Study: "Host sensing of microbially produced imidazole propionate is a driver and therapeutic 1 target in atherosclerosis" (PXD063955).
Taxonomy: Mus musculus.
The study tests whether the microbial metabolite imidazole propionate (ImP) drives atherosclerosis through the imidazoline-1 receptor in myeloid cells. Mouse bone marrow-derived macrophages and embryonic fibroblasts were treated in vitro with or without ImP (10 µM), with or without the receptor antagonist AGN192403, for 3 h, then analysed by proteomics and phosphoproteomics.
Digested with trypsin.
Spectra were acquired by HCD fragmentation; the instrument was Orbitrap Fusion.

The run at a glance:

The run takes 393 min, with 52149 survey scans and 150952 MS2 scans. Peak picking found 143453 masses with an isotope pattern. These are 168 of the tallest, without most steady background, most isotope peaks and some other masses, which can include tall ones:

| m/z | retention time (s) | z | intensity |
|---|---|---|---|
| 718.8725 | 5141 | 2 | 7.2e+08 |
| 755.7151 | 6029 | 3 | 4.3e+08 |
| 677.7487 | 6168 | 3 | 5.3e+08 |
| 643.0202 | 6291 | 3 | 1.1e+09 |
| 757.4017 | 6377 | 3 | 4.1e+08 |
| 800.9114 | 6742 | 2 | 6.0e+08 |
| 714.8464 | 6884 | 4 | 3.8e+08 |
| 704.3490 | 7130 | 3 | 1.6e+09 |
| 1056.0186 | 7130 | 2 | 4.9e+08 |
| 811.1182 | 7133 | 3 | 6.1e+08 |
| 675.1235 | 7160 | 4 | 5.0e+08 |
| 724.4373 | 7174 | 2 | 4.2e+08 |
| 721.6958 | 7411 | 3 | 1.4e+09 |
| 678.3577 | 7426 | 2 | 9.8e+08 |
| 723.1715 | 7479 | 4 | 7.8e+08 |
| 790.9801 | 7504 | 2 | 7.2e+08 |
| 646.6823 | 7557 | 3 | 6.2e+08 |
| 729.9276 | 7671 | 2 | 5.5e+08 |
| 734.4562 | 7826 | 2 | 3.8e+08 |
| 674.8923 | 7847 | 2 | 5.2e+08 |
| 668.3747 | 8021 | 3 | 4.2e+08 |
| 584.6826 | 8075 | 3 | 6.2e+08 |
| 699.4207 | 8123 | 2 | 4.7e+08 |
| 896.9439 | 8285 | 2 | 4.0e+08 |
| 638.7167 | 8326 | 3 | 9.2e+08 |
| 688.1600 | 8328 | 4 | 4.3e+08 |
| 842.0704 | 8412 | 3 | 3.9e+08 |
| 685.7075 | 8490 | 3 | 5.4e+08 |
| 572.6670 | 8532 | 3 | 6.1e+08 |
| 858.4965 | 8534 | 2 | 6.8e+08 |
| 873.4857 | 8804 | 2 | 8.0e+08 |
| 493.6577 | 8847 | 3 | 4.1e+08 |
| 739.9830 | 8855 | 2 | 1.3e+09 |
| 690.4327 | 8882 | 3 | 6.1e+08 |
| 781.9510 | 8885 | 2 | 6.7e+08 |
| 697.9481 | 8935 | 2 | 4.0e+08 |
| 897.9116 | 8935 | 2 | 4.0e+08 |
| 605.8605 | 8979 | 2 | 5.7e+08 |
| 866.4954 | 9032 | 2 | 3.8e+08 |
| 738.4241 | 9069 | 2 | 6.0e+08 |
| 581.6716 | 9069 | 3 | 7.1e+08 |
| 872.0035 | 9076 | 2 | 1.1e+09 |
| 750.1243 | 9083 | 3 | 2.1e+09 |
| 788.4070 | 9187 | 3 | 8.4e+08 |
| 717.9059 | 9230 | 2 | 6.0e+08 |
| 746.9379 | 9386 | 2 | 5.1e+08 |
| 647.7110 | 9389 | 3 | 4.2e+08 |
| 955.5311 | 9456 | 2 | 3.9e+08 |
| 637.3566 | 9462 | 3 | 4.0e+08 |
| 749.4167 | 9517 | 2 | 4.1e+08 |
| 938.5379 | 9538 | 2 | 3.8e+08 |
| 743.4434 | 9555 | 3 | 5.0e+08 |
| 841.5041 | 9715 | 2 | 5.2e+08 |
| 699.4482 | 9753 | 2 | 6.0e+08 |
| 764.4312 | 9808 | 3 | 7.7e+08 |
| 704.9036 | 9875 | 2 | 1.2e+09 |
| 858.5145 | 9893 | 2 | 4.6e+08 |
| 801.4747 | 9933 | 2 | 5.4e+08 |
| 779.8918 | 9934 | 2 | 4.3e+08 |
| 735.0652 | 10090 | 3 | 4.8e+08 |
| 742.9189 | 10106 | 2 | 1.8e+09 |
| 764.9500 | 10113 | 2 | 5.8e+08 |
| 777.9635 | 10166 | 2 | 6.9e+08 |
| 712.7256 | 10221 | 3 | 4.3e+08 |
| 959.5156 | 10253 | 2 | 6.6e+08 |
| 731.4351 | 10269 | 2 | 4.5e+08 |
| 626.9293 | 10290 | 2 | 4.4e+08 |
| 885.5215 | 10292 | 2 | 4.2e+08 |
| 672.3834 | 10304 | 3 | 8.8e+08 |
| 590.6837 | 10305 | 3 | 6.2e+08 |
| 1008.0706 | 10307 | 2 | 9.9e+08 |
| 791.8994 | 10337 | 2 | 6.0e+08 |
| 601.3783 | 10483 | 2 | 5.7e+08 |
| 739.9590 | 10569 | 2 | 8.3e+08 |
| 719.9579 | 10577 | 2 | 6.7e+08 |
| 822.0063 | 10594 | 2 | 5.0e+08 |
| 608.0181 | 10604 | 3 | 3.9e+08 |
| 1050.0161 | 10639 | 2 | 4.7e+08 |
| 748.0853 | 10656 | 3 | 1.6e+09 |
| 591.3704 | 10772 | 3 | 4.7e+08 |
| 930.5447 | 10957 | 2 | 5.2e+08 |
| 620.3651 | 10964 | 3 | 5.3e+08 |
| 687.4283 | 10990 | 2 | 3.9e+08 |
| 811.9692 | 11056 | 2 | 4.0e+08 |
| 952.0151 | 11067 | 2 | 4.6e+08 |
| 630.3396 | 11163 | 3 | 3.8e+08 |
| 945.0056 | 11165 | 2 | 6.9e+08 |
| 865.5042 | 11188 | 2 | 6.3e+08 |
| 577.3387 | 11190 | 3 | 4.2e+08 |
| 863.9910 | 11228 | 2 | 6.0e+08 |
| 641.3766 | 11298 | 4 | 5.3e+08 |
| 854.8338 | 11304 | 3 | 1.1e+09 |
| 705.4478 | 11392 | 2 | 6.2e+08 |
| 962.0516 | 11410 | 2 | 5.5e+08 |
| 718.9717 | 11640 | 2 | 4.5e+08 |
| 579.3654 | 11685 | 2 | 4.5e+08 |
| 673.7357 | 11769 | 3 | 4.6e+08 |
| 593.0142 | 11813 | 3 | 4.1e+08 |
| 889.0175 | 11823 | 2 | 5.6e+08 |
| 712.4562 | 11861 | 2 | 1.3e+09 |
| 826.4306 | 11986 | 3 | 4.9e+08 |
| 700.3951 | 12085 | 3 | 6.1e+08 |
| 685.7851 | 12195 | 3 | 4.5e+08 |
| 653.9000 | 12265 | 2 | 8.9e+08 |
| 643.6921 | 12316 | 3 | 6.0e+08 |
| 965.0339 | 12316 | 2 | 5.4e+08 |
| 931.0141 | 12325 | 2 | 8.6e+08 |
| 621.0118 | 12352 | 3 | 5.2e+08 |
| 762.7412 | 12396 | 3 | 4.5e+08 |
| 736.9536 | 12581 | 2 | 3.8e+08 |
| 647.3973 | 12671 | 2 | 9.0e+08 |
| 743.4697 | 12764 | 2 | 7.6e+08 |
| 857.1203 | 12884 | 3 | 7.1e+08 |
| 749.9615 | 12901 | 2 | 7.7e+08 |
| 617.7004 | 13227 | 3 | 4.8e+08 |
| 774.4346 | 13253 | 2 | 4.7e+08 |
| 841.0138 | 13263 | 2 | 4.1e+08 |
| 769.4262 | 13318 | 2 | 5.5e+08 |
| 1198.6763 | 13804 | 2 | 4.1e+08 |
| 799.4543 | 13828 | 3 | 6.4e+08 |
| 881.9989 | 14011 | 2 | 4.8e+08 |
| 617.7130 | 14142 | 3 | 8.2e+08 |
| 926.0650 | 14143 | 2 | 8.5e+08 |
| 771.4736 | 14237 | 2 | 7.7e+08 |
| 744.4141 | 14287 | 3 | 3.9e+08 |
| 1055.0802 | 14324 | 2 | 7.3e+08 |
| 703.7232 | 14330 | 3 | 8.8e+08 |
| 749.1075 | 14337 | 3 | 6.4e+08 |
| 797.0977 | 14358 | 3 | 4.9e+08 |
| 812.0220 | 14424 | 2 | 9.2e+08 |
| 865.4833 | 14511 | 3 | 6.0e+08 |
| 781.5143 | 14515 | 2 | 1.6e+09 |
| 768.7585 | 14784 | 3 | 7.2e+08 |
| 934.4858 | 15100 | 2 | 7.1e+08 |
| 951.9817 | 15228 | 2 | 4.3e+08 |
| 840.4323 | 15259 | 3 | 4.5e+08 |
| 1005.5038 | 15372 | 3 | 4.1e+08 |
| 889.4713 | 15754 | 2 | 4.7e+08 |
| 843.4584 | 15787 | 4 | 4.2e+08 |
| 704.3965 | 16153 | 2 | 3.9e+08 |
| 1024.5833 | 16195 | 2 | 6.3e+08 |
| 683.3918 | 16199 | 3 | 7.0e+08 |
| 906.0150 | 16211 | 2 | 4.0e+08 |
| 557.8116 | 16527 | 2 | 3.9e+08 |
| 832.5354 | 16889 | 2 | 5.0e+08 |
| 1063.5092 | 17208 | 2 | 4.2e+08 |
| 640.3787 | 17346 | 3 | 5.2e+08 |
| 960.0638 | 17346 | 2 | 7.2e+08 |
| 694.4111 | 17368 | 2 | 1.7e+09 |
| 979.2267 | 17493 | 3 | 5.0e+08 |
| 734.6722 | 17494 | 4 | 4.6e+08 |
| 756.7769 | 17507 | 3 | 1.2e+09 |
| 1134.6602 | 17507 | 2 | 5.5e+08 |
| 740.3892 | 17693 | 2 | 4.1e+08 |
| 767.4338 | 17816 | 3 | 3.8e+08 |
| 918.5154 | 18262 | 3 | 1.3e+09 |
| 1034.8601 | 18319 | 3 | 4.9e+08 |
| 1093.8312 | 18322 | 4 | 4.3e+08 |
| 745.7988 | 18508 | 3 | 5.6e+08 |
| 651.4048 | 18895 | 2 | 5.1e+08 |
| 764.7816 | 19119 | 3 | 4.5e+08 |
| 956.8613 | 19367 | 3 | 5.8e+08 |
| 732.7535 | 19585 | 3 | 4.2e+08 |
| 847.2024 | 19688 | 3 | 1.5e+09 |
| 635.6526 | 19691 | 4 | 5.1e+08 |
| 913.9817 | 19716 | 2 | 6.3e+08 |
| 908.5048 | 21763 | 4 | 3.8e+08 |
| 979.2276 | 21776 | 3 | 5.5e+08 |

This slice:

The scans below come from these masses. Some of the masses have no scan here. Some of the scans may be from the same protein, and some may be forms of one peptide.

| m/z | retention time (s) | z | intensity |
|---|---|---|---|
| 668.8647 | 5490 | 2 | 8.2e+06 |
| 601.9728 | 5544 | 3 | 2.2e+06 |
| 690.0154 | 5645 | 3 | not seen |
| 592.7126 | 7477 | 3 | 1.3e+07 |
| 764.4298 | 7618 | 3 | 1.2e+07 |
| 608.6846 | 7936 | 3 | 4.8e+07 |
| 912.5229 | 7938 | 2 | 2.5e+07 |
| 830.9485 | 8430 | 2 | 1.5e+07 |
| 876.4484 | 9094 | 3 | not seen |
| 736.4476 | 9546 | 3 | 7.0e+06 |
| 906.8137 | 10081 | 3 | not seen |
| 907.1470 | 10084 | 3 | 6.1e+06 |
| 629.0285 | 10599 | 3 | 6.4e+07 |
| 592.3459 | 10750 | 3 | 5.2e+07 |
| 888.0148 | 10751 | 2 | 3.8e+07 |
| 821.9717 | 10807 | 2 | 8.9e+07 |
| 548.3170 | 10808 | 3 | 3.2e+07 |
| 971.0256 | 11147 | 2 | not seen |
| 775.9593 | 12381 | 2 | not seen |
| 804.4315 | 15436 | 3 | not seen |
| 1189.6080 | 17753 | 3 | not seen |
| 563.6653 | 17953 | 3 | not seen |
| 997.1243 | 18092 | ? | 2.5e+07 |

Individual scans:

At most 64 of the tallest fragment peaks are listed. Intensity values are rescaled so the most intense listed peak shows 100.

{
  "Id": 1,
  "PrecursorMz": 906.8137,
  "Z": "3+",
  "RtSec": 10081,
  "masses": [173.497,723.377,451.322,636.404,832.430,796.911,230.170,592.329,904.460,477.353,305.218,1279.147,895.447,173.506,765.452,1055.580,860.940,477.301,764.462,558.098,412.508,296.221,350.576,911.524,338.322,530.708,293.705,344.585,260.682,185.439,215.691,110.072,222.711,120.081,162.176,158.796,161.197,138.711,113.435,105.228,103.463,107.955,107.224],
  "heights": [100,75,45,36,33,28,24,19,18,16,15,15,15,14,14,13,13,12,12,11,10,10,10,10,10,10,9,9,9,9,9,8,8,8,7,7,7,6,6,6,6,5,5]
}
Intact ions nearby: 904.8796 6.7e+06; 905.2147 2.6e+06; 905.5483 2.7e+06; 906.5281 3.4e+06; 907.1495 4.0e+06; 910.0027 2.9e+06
Best candidate: [TMTpro]-K[TMTpro]SEDDFDFAGSFQGQK[TMTpro] - 99%
Source protein: CCAAT/enhancer-binding protein zeta (Cebpz, A0A0R4J046)
Interpreted peaks:
120.08: F immonium
305.22: intact tag
451.32: y1
477.30: b3++
592.33: b5++
636.40: y3
723.38: b7++
764.46: y4
796.91: b8++
832.43: b9++
860.94: b10++
895.45: b11-H2O++
904.46: b11++
911.52: y5
1055.58: y7

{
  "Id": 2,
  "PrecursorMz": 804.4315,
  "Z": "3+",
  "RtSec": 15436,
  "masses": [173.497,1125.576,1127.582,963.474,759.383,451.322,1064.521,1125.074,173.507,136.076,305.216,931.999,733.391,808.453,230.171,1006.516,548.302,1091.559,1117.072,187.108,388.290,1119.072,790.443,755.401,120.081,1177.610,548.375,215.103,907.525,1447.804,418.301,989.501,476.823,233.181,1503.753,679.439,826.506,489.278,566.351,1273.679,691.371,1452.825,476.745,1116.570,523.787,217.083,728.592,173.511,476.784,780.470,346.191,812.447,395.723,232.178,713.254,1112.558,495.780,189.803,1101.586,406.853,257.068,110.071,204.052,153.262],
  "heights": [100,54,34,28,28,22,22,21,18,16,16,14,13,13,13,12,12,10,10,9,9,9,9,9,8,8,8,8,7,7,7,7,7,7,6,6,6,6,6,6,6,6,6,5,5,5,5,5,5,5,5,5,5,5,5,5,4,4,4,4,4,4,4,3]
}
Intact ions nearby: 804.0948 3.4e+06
Best candidate: unassigned

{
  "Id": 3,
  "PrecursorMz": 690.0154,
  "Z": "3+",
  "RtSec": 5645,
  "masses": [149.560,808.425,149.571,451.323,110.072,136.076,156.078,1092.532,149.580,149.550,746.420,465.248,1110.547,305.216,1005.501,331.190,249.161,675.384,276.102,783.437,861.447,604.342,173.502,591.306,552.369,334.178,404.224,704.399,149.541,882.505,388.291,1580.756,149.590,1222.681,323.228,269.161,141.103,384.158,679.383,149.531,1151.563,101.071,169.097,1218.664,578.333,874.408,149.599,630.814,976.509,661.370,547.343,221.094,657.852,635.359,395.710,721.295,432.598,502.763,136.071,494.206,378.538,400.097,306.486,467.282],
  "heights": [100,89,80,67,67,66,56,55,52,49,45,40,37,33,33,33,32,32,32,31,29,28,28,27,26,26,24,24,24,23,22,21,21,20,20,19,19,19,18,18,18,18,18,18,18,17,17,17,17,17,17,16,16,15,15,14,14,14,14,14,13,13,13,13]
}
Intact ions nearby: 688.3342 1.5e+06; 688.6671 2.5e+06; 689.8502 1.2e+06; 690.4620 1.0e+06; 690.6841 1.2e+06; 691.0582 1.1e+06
Best candidate: [TMTpro]-C[Carbamidomethyl]LTEPASGSDAASIQTR - 99%
Source protein: Complex I assembly factor ACAD9, mitochondrial (Acad9, Q8JZN5)
Interpreted peaks:
101.07: Q immonium
305.22: intact tag
404.22: y3
465.25: b1
578.33: b2
604.34: y5
630.81: y13++
661.37: b3-H2O
675.38: y6
679.38: b3
746.42: y7
808.43: b4
861.45: y8
976.51: b6
1005.50: y10
1092.53: y11

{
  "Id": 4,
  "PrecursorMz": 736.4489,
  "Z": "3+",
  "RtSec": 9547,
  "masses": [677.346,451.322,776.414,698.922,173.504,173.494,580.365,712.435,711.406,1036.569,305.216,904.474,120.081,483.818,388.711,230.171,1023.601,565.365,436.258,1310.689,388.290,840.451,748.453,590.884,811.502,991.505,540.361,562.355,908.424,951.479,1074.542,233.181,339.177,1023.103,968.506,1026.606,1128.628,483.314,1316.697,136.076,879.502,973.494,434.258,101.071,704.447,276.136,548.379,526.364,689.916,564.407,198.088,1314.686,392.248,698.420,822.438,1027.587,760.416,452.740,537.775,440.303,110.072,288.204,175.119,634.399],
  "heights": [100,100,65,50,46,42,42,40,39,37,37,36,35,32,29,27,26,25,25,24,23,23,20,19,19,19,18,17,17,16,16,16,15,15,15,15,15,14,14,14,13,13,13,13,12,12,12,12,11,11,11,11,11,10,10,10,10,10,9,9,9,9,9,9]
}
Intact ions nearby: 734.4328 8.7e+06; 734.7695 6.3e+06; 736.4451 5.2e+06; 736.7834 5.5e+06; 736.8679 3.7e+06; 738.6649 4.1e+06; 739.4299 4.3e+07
Best candidate: [TMTpro]-K[TMTpro]AASITSEVFNK[TMTpro] - 99%
Source protein: FACT complex subunit SPT16 (Supt16h, Q920B9)
Interpreted peaks:
120.08: F immonium
305.22: intact tag
440.30: b3++
451.32: y1
483.82: b4++
540.36: b5++
565.37: y2
590.88: b6++
634.40: b7++
689.92: b8-H2O++
698.92: b8++
712.44: y3
748.45: b9++
811.50: y4
1027.59: y6
1128.63: y7
Another precursor seems to contribute: [TMTpro]-EQDVQSTFQEMEK[TMTpro] (3+, m/z 736.38): y2 580.37, b3 677.35, y3 711.41, b4 776.41, y4 840.45, b5 904.47, y5 968.51, b6 991.51

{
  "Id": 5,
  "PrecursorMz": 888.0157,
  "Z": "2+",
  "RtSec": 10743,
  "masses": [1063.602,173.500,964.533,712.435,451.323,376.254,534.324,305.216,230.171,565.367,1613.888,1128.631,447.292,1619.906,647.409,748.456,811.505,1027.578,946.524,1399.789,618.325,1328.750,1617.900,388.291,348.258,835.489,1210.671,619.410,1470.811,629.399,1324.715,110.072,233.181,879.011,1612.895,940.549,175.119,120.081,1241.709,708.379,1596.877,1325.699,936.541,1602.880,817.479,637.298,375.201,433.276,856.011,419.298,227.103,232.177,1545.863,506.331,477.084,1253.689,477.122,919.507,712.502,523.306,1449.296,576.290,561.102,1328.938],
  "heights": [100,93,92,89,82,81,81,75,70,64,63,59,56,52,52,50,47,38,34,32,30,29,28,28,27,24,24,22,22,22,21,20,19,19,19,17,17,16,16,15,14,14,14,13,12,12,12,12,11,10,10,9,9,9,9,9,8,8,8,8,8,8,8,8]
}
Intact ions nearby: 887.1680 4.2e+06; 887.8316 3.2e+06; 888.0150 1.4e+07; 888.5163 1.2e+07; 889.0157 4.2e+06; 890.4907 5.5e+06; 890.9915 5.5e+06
Compared with scan 4, this peptide measures about 432.31 Da lighter. Recurring here: that scan's y1, y2, y3, y4, y6 and y7.
Best candidate: [TMTpro]-AASITSEVFNK[TMTpro] - 99%
Source protein: FACT complex subunit SPT16 (Supt16h, Q920B9)
Interpreted peaks:
120.08: F immonium
305.22: intact tag
348.26: a1
376.25: b1
419.30: a2
447.29: b2
451.32: y1
506.33: a3
534.32: b3
565.37: y2
619.41: a4
629.40: b4-H2O
647.41: b4
712.44: y3
748.46: b5
811.51: y4
817.48: b6-H2O
835.49: b6
879.01: precursor-H2O++
936.54: a7
940.55: y5
946.52: b7-H2O
964.53: b7
1027.58: y6
1063.60: b8
1128.63: y7
1210.67: b9
1241.71: y8
1324.72: b10
1328.75: y9
1399.79: y10

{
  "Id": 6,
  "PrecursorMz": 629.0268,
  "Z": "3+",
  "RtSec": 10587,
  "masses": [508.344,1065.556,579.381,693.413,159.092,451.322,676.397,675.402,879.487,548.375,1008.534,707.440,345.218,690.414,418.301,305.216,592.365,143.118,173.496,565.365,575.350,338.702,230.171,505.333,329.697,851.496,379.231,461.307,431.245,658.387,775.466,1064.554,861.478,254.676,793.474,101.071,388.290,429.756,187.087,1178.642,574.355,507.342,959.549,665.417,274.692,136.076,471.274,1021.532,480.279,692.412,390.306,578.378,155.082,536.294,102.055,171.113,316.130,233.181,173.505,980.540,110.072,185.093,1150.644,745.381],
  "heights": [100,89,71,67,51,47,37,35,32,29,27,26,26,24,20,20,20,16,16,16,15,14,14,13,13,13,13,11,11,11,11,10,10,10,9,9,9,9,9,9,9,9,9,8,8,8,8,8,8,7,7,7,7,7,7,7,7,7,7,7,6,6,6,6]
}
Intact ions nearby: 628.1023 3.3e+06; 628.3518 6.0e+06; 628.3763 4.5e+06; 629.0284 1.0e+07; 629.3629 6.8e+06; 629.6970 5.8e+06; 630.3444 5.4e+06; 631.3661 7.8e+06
Best candidate: [TMTpro]-LSSTWEGIQAGK[TMTpro] - 99%
Source protein: Transaldolase (Taldo1, Q93092)
Interpreted peaks:
101.07: Q immonium
102.06: E immonium
143.12: int. GI-CO
159.09: W immonium
171.11: int. GI
254.68: y2++
305.22: intact tag
316.13: int. WE
390.31: a1
418.30: b1
451.32: y1
505.33: b2
508.34: y2
574.36: b3-H2O
579.38: y3
592.37: b3
665.42: a4
675.40: b4-H2O
690.41: y4-NH3
693.41: b4
707.44: y4
851.50: a5
861.48: b5-H2O
879.49: b5
980.54: a6
1008.53: b6
1065.56: b7
1150.64: a8
1178.64: b8

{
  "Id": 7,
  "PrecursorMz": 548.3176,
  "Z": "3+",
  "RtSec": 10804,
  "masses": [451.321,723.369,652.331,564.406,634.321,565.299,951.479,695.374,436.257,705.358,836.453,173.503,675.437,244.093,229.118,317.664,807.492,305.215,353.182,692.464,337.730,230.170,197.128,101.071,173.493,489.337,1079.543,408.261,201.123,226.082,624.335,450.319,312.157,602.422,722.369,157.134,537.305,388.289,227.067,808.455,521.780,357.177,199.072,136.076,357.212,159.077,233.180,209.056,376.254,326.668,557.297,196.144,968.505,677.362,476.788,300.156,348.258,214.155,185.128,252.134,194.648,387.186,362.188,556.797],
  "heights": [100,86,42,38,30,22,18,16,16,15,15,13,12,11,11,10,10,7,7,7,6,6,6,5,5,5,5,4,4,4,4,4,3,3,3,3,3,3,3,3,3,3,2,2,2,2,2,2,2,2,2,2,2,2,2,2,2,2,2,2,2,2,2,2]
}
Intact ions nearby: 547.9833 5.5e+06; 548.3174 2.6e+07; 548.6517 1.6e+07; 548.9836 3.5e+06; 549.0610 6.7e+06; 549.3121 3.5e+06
Best candidate: [TMTpro]-MESALDQLK[TMTpro] - 99%
Source protein: Transaldolase (Taldo1, Q93092)
Interpreted peaks:
101.07: Q immonium
157.13: int. AL-CO
159.08: int. SA
185.13: int. AL
201.12: int. LD-CO
229.12: int. LD
244.09: int. DQ
300.16: int. ALD
305.22: intact tag
357.18: int. LDQ
387.19: int. SALD
408.26: a1
436.26: b1
451.32: y1
537.31: a2
564.41: y2
565.30: b2
624.34: a3
634.32: b3-H2O
652.33: b3
675.44: y3-NH3
692.46: y3
695.37: a4
705.36: b4-H2O
723.37: b4
807.49: y4
808.46: a5
836.45: b5
951.48: b6
1079.54: b7

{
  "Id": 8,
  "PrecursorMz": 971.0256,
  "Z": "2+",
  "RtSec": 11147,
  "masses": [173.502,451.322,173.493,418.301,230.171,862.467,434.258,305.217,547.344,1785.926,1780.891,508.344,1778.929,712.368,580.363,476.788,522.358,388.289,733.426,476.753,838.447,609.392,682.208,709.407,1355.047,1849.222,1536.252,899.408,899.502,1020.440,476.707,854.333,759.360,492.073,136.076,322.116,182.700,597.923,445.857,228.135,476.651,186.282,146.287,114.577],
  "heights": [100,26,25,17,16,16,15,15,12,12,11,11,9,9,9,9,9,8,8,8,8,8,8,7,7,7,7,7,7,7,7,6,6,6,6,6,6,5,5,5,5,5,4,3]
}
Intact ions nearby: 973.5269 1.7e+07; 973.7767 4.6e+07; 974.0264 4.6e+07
Best candidate: [TMTpro]-LEWELQEEEK[TMTpro] - 99%
Source protein: Pre-mRNA-splicing factor SYF2 (Syf2, Q9D198)
Interpreted peaks:
305.22: intact tag
418.30: b1
451.32: y1
547.34: b2
580.36: y2
709.41: y3
733.43: b3
838.45: y4
862.47: b4

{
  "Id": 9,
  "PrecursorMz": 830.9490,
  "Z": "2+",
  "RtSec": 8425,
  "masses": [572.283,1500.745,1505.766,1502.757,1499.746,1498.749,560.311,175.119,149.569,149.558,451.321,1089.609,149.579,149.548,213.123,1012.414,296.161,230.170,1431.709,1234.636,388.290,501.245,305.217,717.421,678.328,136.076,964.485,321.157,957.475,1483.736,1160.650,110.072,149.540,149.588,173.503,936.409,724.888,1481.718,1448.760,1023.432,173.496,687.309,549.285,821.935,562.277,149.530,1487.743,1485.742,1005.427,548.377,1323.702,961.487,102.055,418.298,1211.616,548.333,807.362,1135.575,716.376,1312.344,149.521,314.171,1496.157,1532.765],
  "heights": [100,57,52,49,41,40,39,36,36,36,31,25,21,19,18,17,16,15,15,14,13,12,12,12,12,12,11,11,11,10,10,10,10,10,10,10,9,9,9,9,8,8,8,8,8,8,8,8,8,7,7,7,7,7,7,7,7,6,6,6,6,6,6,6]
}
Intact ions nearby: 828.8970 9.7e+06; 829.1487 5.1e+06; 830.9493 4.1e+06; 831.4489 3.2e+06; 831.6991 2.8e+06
Best candidate: [Acetyl]-AVTLDK[TMTpro]DAYYR - 99%
Source protein: FACT complex subunit SPT16 (Supt16h, Q920B9)
Interpreted peaks:
136.08: Y immonium
175.12: y1
213.12: b2
296.16: b3-H2O
305.22: intact tag
314.17: b3
321.16: y2-NH3
501.25: y3
560.31: y6++
572.28: y4
687.31: y5
716.38: y9-NH3++
724.89: y9++
821.94: precursor-H2O++
1089.61: b7
1160.65: b8
1234.64: y7
1323.70: b9
1448.76: y9

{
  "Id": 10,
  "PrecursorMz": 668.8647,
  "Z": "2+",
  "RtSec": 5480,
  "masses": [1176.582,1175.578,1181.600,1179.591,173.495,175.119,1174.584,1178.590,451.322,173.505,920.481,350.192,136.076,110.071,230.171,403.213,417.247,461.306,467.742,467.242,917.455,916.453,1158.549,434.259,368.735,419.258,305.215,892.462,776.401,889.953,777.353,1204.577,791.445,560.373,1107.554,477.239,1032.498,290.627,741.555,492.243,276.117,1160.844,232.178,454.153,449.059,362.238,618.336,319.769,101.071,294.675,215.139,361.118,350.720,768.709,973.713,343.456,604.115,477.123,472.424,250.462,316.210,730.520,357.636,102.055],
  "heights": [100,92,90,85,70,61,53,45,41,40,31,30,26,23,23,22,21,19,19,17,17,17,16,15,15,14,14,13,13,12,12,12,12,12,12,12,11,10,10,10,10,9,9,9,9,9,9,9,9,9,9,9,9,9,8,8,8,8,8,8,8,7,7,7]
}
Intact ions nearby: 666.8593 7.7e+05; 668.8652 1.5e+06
Best candidate: [TMTpro]-GVVC[Carbamidomethyl]AEIER - 90%
Source protein: CCAAT/enhancer-binding protein zeta (Cebpz, A0A0R4J046)
Interpreted peaks:
102.06: E immonium
175.12: y1
305.22: intact tag
362.24: b1
417.25: y3
461.31: b2
560.37: b3
777.35: y6
791.45: b5
920.48: b6

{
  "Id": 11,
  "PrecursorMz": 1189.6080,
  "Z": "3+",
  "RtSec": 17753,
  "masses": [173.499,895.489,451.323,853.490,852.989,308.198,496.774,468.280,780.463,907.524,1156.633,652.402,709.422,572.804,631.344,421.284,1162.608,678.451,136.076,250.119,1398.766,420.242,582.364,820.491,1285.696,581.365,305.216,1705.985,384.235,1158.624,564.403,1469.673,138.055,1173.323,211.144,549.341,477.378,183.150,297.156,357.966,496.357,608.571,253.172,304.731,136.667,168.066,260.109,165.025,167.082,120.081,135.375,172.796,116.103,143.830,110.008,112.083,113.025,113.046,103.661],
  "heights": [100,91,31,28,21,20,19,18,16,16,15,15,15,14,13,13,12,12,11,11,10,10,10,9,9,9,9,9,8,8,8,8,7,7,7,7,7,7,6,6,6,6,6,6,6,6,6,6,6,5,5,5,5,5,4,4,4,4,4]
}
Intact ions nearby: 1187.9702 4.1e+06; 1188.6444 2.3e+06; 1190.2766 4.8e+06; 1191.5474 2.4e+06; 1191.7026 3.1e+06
Best candidate: [TMTpro]-YLAGADPSTVEMC[Carbamidomethyl]YPPIIQSGGNYNLK[TMTpro] - 90%
Source protein: FACT complex subunit SPT16 (Supt16h, Q920B9)
Interpreted peaks:
136.08: Y immonium
305.22: intact tag
308.20: int. PPI
421.28: int. PPII
451.32: y1
468.28: b1
549.34: int. PPIIQ
564.40: y2
581.37: b2
652.40: b3
678.45: y3
709.42: b4
780.46: b5
852.99: y13++
853.49: y13++ M+1
895.49: b6
1156.63: y8
1162.61: b9-H2O

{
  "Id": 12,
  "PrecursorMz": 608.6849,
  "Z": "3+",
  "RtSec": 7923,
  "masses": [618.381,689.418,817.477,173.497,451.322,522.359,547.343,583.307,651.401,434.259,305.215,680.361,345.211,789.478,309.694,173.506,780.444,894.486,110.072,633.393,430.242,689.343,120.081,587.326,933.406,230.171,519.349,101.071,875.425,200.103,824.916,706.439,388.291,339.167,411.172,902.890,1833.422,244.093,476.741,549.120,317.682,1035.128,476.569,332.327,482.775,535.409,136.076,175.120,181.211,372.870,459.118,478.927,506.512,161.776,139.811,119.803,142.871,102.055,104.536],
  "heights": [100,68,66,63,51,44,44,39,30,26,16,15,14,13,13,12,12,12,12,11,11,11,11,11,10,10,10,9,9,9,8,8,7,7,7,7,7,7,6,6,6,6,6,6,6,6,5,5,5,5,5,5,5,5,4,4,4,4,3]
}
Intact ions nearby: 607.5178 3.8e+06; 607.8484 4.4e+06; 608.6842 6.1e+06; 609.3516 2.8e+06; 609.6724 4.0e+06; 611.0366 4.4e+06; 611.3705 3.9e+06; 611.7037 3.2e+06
Best candidate: [TMTpro]-ELAAQLNEEAK[TMTpro] - 99%
Source protein: FACT complex subunit SPT16 (Supt16h, Q920B9)
Interpreted peaks:
101.07: Q immonium
102.06: E immonium
200.10: int. AQ
244.09: int. NE
305.22: intact tag
434.26: b1
451.32: y1
519.35: a2
522.36: y2
547.34: b2
618.38: b3
633.39: y3-H2O
651.40: y3
689.42: b4
780.44: y4
789.48: a5
817.48: b5
894.49: y5

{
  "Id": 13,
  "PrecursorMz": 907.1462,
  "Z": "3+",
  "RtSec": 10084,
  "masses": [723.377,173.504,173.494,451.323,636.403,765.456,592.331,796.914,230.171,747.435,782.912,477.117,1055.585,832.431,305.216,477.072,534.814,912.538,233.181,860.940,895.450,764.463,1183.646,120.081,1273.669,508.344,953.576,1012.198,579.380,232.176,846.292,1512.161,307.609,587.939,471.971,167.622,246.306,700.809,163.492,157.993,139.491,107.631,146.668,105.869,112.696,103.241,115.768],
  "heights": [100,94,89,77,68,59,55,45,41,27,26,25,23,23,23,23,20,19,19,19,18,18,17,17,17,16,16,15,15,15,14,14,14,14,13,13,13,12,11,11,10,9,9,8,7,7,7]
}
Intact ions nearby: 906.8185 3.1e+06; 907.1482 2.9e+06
Best candidate: [TMTpro]-K[TMTpro]SEDDFDFAGSFQGQK[TMTpro] at M+1 - 99%
Source protein: CCAAT/enhancer-binding protein zeta (Cebpz, A0A0R4J046)
Interpreted peaks:
120.08: F immonium
305.22: intact tag
451.32: y1
534.81: b4++
579.38: y2
592.33: b5++
636.40: y3
723.38: b7++
747.44: y4-NH3
764.46: y4
796.91: b8++
832.43: b9++
860.94: b10++
895.45: b11-H2O++
1055.59: y7
1183.65: b5

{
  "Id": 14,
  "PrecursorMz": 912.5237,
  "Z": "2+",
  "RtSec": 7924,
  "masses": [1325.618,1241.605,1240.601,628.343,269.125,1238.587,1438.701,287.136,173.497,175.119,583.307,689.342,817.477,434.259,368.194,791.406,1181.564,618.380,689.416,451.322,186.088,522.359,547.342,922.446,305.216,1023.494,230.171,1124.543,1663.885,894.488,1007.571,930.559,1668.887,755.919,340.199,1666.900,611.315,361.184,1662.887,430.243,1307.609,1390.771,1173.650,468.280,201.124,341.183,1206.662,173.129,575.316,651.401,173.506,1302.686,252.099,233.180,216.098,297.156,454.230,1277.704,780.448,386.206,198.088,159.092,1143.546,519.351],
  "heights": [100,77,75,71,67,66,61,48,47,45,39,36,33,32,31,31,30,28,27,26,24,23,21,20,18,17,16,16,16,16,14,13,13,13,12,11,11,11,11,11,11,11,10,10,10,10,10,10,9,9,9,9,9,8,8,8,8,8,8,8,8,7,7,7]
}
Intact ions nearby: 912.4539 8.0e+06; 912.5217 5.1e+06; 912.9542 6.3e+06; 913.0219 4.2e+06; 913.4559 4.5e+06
The same neutral mass as scan 12, at another charge and at about the same time. Recurring here: scan 12's b3, b4, b5, y1, y2, y3, y4 and y5.
Best candidate: [TMTpro]-ELAAQLNEEAK[TMTpro] - 99%
Source protein: FACT complex subunit SPT16 (Supt16h, Q920B9)
Interpreted peaks:
305.22: intact tag
434.26: b1
451.32: y1
519.35: a2
522.36: y2
547.34: b2
618.38: b3
651.40: y3
689.42: b4
780.45: y4
817.48: b5
894.49: y5
930.56: b6
1007.57: y6
1173.65: b8
1206.66: y8
1277.70: y9
1302.69: b9

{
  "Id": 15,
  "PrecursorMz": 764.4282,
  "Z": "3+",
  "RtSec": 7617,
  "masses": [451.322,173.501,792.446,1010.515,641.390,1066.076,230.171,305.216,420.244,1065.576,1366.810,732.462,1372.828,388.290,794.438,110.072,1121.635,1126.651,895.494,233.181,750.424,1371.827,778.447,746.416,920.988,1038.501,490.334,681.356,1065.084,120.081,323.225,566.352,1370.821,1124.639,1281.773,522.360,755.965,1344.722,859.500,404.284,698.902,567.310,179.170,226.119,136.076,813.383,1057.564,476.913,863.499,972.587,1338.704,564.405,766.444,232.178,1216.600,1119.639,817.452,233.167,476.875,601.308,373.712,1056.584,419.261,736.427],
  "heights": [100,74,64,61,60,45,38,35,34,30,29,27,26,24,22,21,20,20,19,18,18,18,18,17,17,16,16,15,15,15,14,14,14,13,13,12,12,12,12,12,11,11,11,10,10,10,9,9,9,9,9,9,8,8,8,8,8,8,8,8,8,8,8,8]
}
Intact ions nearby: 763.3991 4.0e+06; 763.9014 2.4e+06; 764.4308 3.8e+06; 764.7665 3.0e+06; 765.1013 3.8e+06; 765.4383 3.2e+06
Best candidate: [TMTpro]-DFGGITN[Deamidated]GK[TMTpro]PEDK[TMTpro] - 99%
Source protein: Complex I assembly factor ACAD9, mitochondrial (Acad9, Q8JZN5)
Interpreted peaks:
120.08: F immonium
305.22: intact tag
420.24: b1
451.32: y1
566.35: y2
567.31: b2
641.39: y6++
681.36: b4
698.90: y7++
750.42: b9++
766.44: a5
792.45: y4
794.44: b5
895.49: b6
920.99: b12++
1010.52: b7
1281.77: y6

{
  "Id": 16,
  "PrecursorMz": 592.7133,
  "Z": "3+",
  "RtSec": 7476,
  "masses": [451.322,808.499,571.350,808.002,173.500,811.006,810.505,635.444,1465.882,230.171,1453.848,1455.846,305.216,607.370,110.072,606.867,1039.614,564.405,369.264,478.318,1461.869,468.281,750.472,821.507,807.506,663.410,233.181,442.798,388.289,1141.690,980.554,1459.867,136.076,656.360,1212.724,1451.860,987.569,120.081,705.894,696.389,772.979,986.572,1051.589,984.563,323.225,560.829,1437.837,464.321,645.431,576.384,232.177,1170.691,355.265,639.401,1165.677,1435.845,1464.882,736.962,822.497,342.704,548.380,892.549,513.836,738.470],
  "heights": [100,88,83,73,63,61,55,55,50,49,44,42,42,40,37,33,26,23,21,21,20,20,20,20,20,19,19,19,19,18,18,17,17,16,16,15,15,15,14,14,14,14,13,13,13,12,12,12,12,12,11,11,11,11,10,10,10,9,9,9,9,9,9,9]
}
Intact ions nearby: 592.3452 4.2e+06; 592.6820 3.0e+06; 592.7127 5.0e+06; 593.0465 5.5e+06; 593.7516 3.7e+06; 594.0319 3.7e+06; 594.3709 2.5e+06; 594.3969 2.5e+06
Best candidate: [TMTpro]-K[TMTpro]FAADAIK[TMTpro] - 99%
Source protein: Transaldolase (Taldo1, Q93092)
Interpreted peaks:
120.08: F immonium
305.22: intact tag
369.26: b1++
442.80: b2++
451.32: y1
478.32: b3++
513.84: b4++
564.41: y2
571.35: b5++
606.87: b6++
607.37: b6++ M+1
635.44: y3
663.41: b7++
750.47: y4
821.51: y5
892.55: y6
1039.61: y7
1141.69: b5
1212.72: b6

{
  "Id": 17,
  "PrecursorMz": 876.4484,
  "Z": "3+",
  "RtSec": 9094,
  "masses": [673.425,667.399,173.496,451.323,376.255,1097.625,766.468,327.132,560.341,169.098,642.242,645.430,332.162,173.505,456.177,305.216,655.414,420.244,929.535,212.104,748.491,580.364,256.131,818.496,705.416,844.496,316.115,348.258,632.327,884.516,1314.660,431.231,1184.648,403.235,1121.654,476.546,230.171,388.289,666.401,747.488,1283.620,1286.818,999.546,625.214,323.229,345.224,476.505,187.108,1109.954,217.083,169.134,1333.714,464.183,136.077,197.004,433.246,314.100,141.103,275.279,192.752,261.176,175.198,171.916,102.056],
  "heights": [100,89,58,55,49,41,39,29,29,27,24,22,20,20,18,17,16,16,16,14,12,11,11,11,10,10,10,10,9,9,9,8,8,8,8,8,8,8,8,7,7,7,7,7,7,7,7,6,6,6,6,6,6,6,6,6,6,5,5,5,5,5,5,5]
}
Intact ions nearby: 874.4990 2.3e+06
Best candidate: [TMTpro]-APSLPNDEADESPAYVSEK[TMTpro] - 99%
Source protein: Probable ATP-dependent RNA helicase DDX10 (Ddx10, Q80Y44)
Interpreted peaks:
102.06: E immonium
136.08: Y immonium
141.10: int. PA-CO
169.10: int. PA
187.11: int. VS
212.10: int. PN
217.08: int. ES
256.13: int. SPA
305.22: intact tag
316.12: int. DEA
327.13: int. PND
332.16: int. PAY
348.26: a1
376.26: b1
431.23: int. PAYV
451.32: y1
456.18: int. PNDE
560.34: b3
580.36: y2
642.24: int. PNDEAD
645.43: a4
655.41: b4-H2O
667.40: y3
673.43: b4
766.47: y4
884.52: b6
929.54: y5
999.55: b7
1097.63: y7
1184.65: y8
1314.66: b10

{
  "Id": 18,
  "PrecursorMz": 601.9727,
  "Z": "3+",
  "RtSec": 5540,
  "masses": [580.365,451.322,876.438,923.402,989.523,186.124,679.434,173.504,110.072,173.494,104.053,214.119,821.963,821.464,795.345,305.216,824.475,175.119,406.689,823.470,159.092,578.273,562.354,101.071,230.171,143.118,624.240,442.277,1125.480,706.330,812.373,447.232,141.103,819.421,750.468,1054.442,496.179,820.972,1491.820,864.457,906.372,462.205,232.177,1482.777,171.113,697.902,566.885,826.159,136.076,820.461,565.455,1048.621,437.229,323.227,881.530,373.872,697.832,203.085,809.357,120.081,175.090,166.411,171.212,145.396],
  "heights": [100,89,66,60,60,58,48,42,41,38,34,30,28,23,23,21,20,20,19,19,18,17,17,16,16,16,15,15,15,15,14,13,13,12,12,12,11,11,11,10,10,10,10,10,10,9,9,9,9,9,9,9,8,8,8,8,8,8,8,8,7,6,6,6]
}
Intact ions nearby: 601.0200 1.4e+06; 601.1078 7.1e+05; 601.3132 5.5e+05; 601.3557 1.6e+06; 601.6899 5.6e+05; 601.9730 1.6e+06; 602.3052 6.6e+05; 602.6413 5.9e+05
Best candidate: WLHNEDQMAVEK[TMTpro] - 99%
Source protein: Transaldolase (Taldo1, Q93092)
Interpreted peaks:
101.07: Q immonium
104.05: M immonium
110.07: H immonium
159.09: W immonium
305.22: intact tag
437.23: b3
451.32: y1
462.21: b7++
496.18: int. HNED
562.35: y2-H2O
580.37: y2
679.43: y3
750.47: y4
795.35: b6
906.37: b7-NH3
923.40: b7
1054.44: b8
1125.48: b9

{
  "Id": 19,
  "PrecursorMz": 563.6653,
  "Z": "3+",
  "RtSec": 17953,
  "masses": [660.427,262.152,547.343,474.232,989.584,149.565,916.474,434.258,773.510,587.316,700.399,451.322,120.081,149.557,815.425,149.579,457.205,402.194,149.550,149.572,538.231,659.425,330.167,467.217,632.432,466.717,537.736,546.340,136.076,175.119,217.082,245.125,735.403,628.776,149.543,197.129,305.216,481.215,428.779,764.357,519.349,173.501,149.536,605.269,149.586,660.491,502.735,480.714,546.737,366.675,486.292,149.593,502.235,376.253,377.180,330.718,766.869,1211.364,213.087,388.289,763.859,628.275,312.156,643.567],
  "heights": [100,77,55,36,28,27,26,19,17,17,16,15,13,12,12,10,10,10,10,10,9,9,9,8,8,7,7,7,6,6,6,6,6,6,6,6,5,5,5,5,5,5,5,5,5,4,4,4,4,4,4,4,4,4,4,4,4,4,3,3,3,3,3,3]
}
Best candidate: [TMTpro]-ELLITDLLPDSR - 99%
Source protein: CCAAT/enhancer-binding protein zeta (Cebpz, A0A0R4J046)
Interpreted peaks:
175.12: y1
213.09: int. PD
217.08: int. TD
245.13: y2-NH3
262.15: y2
305.22: intact tag
312.16: int. ITD-H2O
330.17: int. ITD
377.18: y3
434.26: b1
457.21: y4-NH3
474.23: y4
519.35: a2
547.34: b2
587.32: y5
632.43: a3
660.43: b3
700.40: y6
773.51: b4
815.43: y7
916.47: y8
989.58: b6

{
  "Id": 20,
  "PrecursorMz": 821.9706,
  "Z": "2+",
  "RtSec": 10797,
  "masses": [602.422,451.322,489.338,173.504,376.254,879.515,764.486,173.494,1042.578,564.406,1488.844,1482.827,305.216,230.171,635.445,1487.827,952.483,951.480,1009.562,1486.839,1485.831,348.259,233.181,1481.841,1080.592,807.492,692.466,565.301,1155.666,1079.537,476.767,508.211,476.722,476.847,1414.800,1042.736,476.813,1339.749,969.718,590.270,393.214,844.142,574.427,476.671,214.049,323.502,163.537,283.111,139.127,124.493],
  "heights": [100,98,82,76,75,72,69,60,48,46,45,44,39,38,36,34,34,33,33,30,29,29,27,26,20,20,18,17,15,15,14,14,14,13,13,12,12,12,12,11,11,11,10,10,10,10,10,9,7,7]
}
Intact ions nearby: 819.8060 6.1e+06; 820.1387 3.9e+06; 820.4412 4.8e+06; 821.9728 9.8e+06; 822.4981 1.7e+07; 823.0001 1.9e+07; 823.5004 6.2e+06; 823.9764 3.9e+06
Same neutral mass as scan 7, in a different charge state and at about the same time. The peaks in common include scan 7's b2, b6, b7, y1, y2, y3 and y4.
Best candidate: [TMTpro]-MESALDQLK[TMTpro] - 99%
Source protein: Transaldolase (Taldo1, Q93092)
Interpreted peaks:
305.22: intact tag
451.32: y1
564.41: y2
565.30: b2
692.47: y3
807.49: y4
951.48: b6
952.48: b6 M+1
1079.54: b7

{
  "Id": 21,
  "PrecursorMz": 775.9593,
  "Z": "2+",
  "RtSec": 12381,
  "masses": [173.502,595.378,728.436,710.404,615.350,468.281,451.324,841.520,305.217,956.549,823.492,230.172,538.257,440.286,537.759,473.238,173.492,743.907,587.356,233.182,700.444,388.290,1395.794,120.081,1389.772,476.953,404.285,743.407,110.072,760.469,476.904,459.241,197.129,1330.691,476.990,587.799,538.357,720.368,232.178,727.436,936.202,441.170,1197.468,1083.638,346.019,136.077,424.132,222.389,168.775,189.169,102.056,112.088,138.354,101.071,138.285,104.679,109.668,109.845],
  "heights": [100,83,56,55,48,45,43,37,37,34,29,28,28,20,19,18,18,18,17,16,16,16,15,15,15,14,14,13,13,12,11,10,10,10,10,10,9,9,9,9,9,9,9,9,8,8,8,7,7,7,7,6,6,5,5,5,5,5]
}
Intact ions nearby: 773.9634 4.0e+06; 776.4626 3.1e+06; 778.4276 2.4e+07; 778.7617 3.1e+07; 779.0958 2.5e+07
Best candidate: [TMTpro]-YFILN[Deamidated]GSK[TMTpro] - 99%
Source protein: Complex I assembly factor ACAD9, mitochondrial (Acad9, Q8JZN5)
Interpreted peaks:
120.08: F immonium
136.08: Y immonium
305.22: intact tag
440.29: a1
451.32: y1
468.28: b1
538.36: y2
587.36: a2
595.38: y3
615.35: b2
700.44: a3
710.40: y4
728.44: b3
823.49: y5
841.52: b4
956.55: b5
1083.64: y7

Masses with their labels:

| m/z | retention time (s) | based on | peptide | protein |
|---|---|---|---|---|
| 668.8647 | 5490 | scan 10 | [TMTpro]-GVVC[Carbamidomethyl]AEIER | Cebpz |
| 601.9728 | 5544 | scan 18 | WLHNEDQMAVEK[TMTpro] | Taldo1 |
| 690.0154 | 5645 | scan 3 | [TMTpro]-C[Carbamidomethyl]LTEPASGSDAASIQTR | Acad9 |
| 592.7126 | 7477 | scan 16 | [TMTpro]-K[TMTpro]FAADAIK[TMTpro] | Taldo1 |
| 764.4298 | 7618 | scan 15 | [TMTpro]-DFGGITN[Deamidated]GK[TMTpro]PEDK[TMTpro] | Acad9 |
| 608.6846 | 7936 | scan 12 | [TMTpro]-ELAAQLNEEAK[TMTpro] | Supt16h |
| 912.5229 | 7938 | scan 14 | [TMTpro]-ELAAQLNEEAK[TMTpro] | Supt16h |
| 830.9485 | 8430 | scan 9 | [Acetyl]-AVTLDK[TMTpro]DAYYR | Supt16h |
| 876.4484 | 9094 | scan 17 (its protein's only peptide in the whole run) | [TMTpro]-APSLPNDEADESPAYVSEK[TMTpro] | Ddx10 (rests on one peptide) |
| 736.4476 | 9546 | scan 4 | [TMTpro]-K[TMTpro]AASITSEVFNK[TMTpro] | Supt16h |
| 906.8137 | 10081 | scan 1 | [TMTpro]-K[TMTpro]SEDDFDFAGSFQGQK[TMTpro] | Cebpz |
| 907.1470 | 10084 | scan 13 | [TMTpro]-K[TMTpro]SEDDFDFAGSFQGQK[TMTpro] at M+1 | Cebpz |
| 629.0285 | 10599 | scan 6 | [TMTpro]-LSSTWEGIQAGK[TMTpro] | Taldo1 |
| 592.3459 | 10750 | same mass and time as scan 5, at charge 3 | [TMTpro]-AASITSEVFNK[TMTpro] | Supt16h |
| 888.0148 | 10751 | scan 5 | [TMTpro]-AASITSEVFNK[TMTpro] | Supt16h |
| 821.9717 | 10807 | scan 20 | [TMTpro]-MESALDQLK[TMTpro] | Taldo1 |
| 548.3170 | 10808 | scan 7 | [TMTpro]-MESALDQLK[TMTpro] | Taldo1 |
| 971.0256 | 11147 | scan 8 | [TMTpro]-LEWELQEEEK[TMTpro] | Syf2 |
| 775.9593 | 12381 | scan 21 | [TMTpro]-YFILN[Deamidated]GSK[TMTpro] | Acad9 |
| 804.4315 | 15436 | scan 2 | unknown | - |
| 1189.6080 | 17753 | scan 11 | [TMTpro]-YLAGADPSTVEMC[Carbamidomethyl]YPPIIQSGGNYNLK[TMTpro] | Supt16h |
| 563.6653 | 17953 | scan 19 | [TMTpro]-ELLITDLLPDSR | Cebpz |
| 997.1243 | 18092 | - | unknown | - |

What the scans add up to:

- Scans 1, 10, 13 and 19: 3 peptides of CCAAT/enhancer-binding protein zeta (Cebpz, A0A0R4J046). These scans cover residues 291-302, 418-426 and 948-963 of its 1052 residues.
- Scans 3, 15 and 21: 3 peptides of Complex I assembly factor ACAD9, mitochondrial (Acad9, Q8JZN5). These scans cover residues 183-199, 208-215 and 254-266 of its 625 residues.
- Scans 4, 5, 9, 11, 12 and 14: 5 peptides of FACT complex subunit SPT16 (Supt16h, Q920B9). These scans cover residues 2-12, 185-196, 230-256 and 480-490 of its 1047 residues.
- Scans 6, 7, 16, 18 and 20: 4 peptides of Transaldolase (Taldo1, Q93092). These scans cover residues 11-19, 143-154, 296-307 and 314-321 of its 337 residues.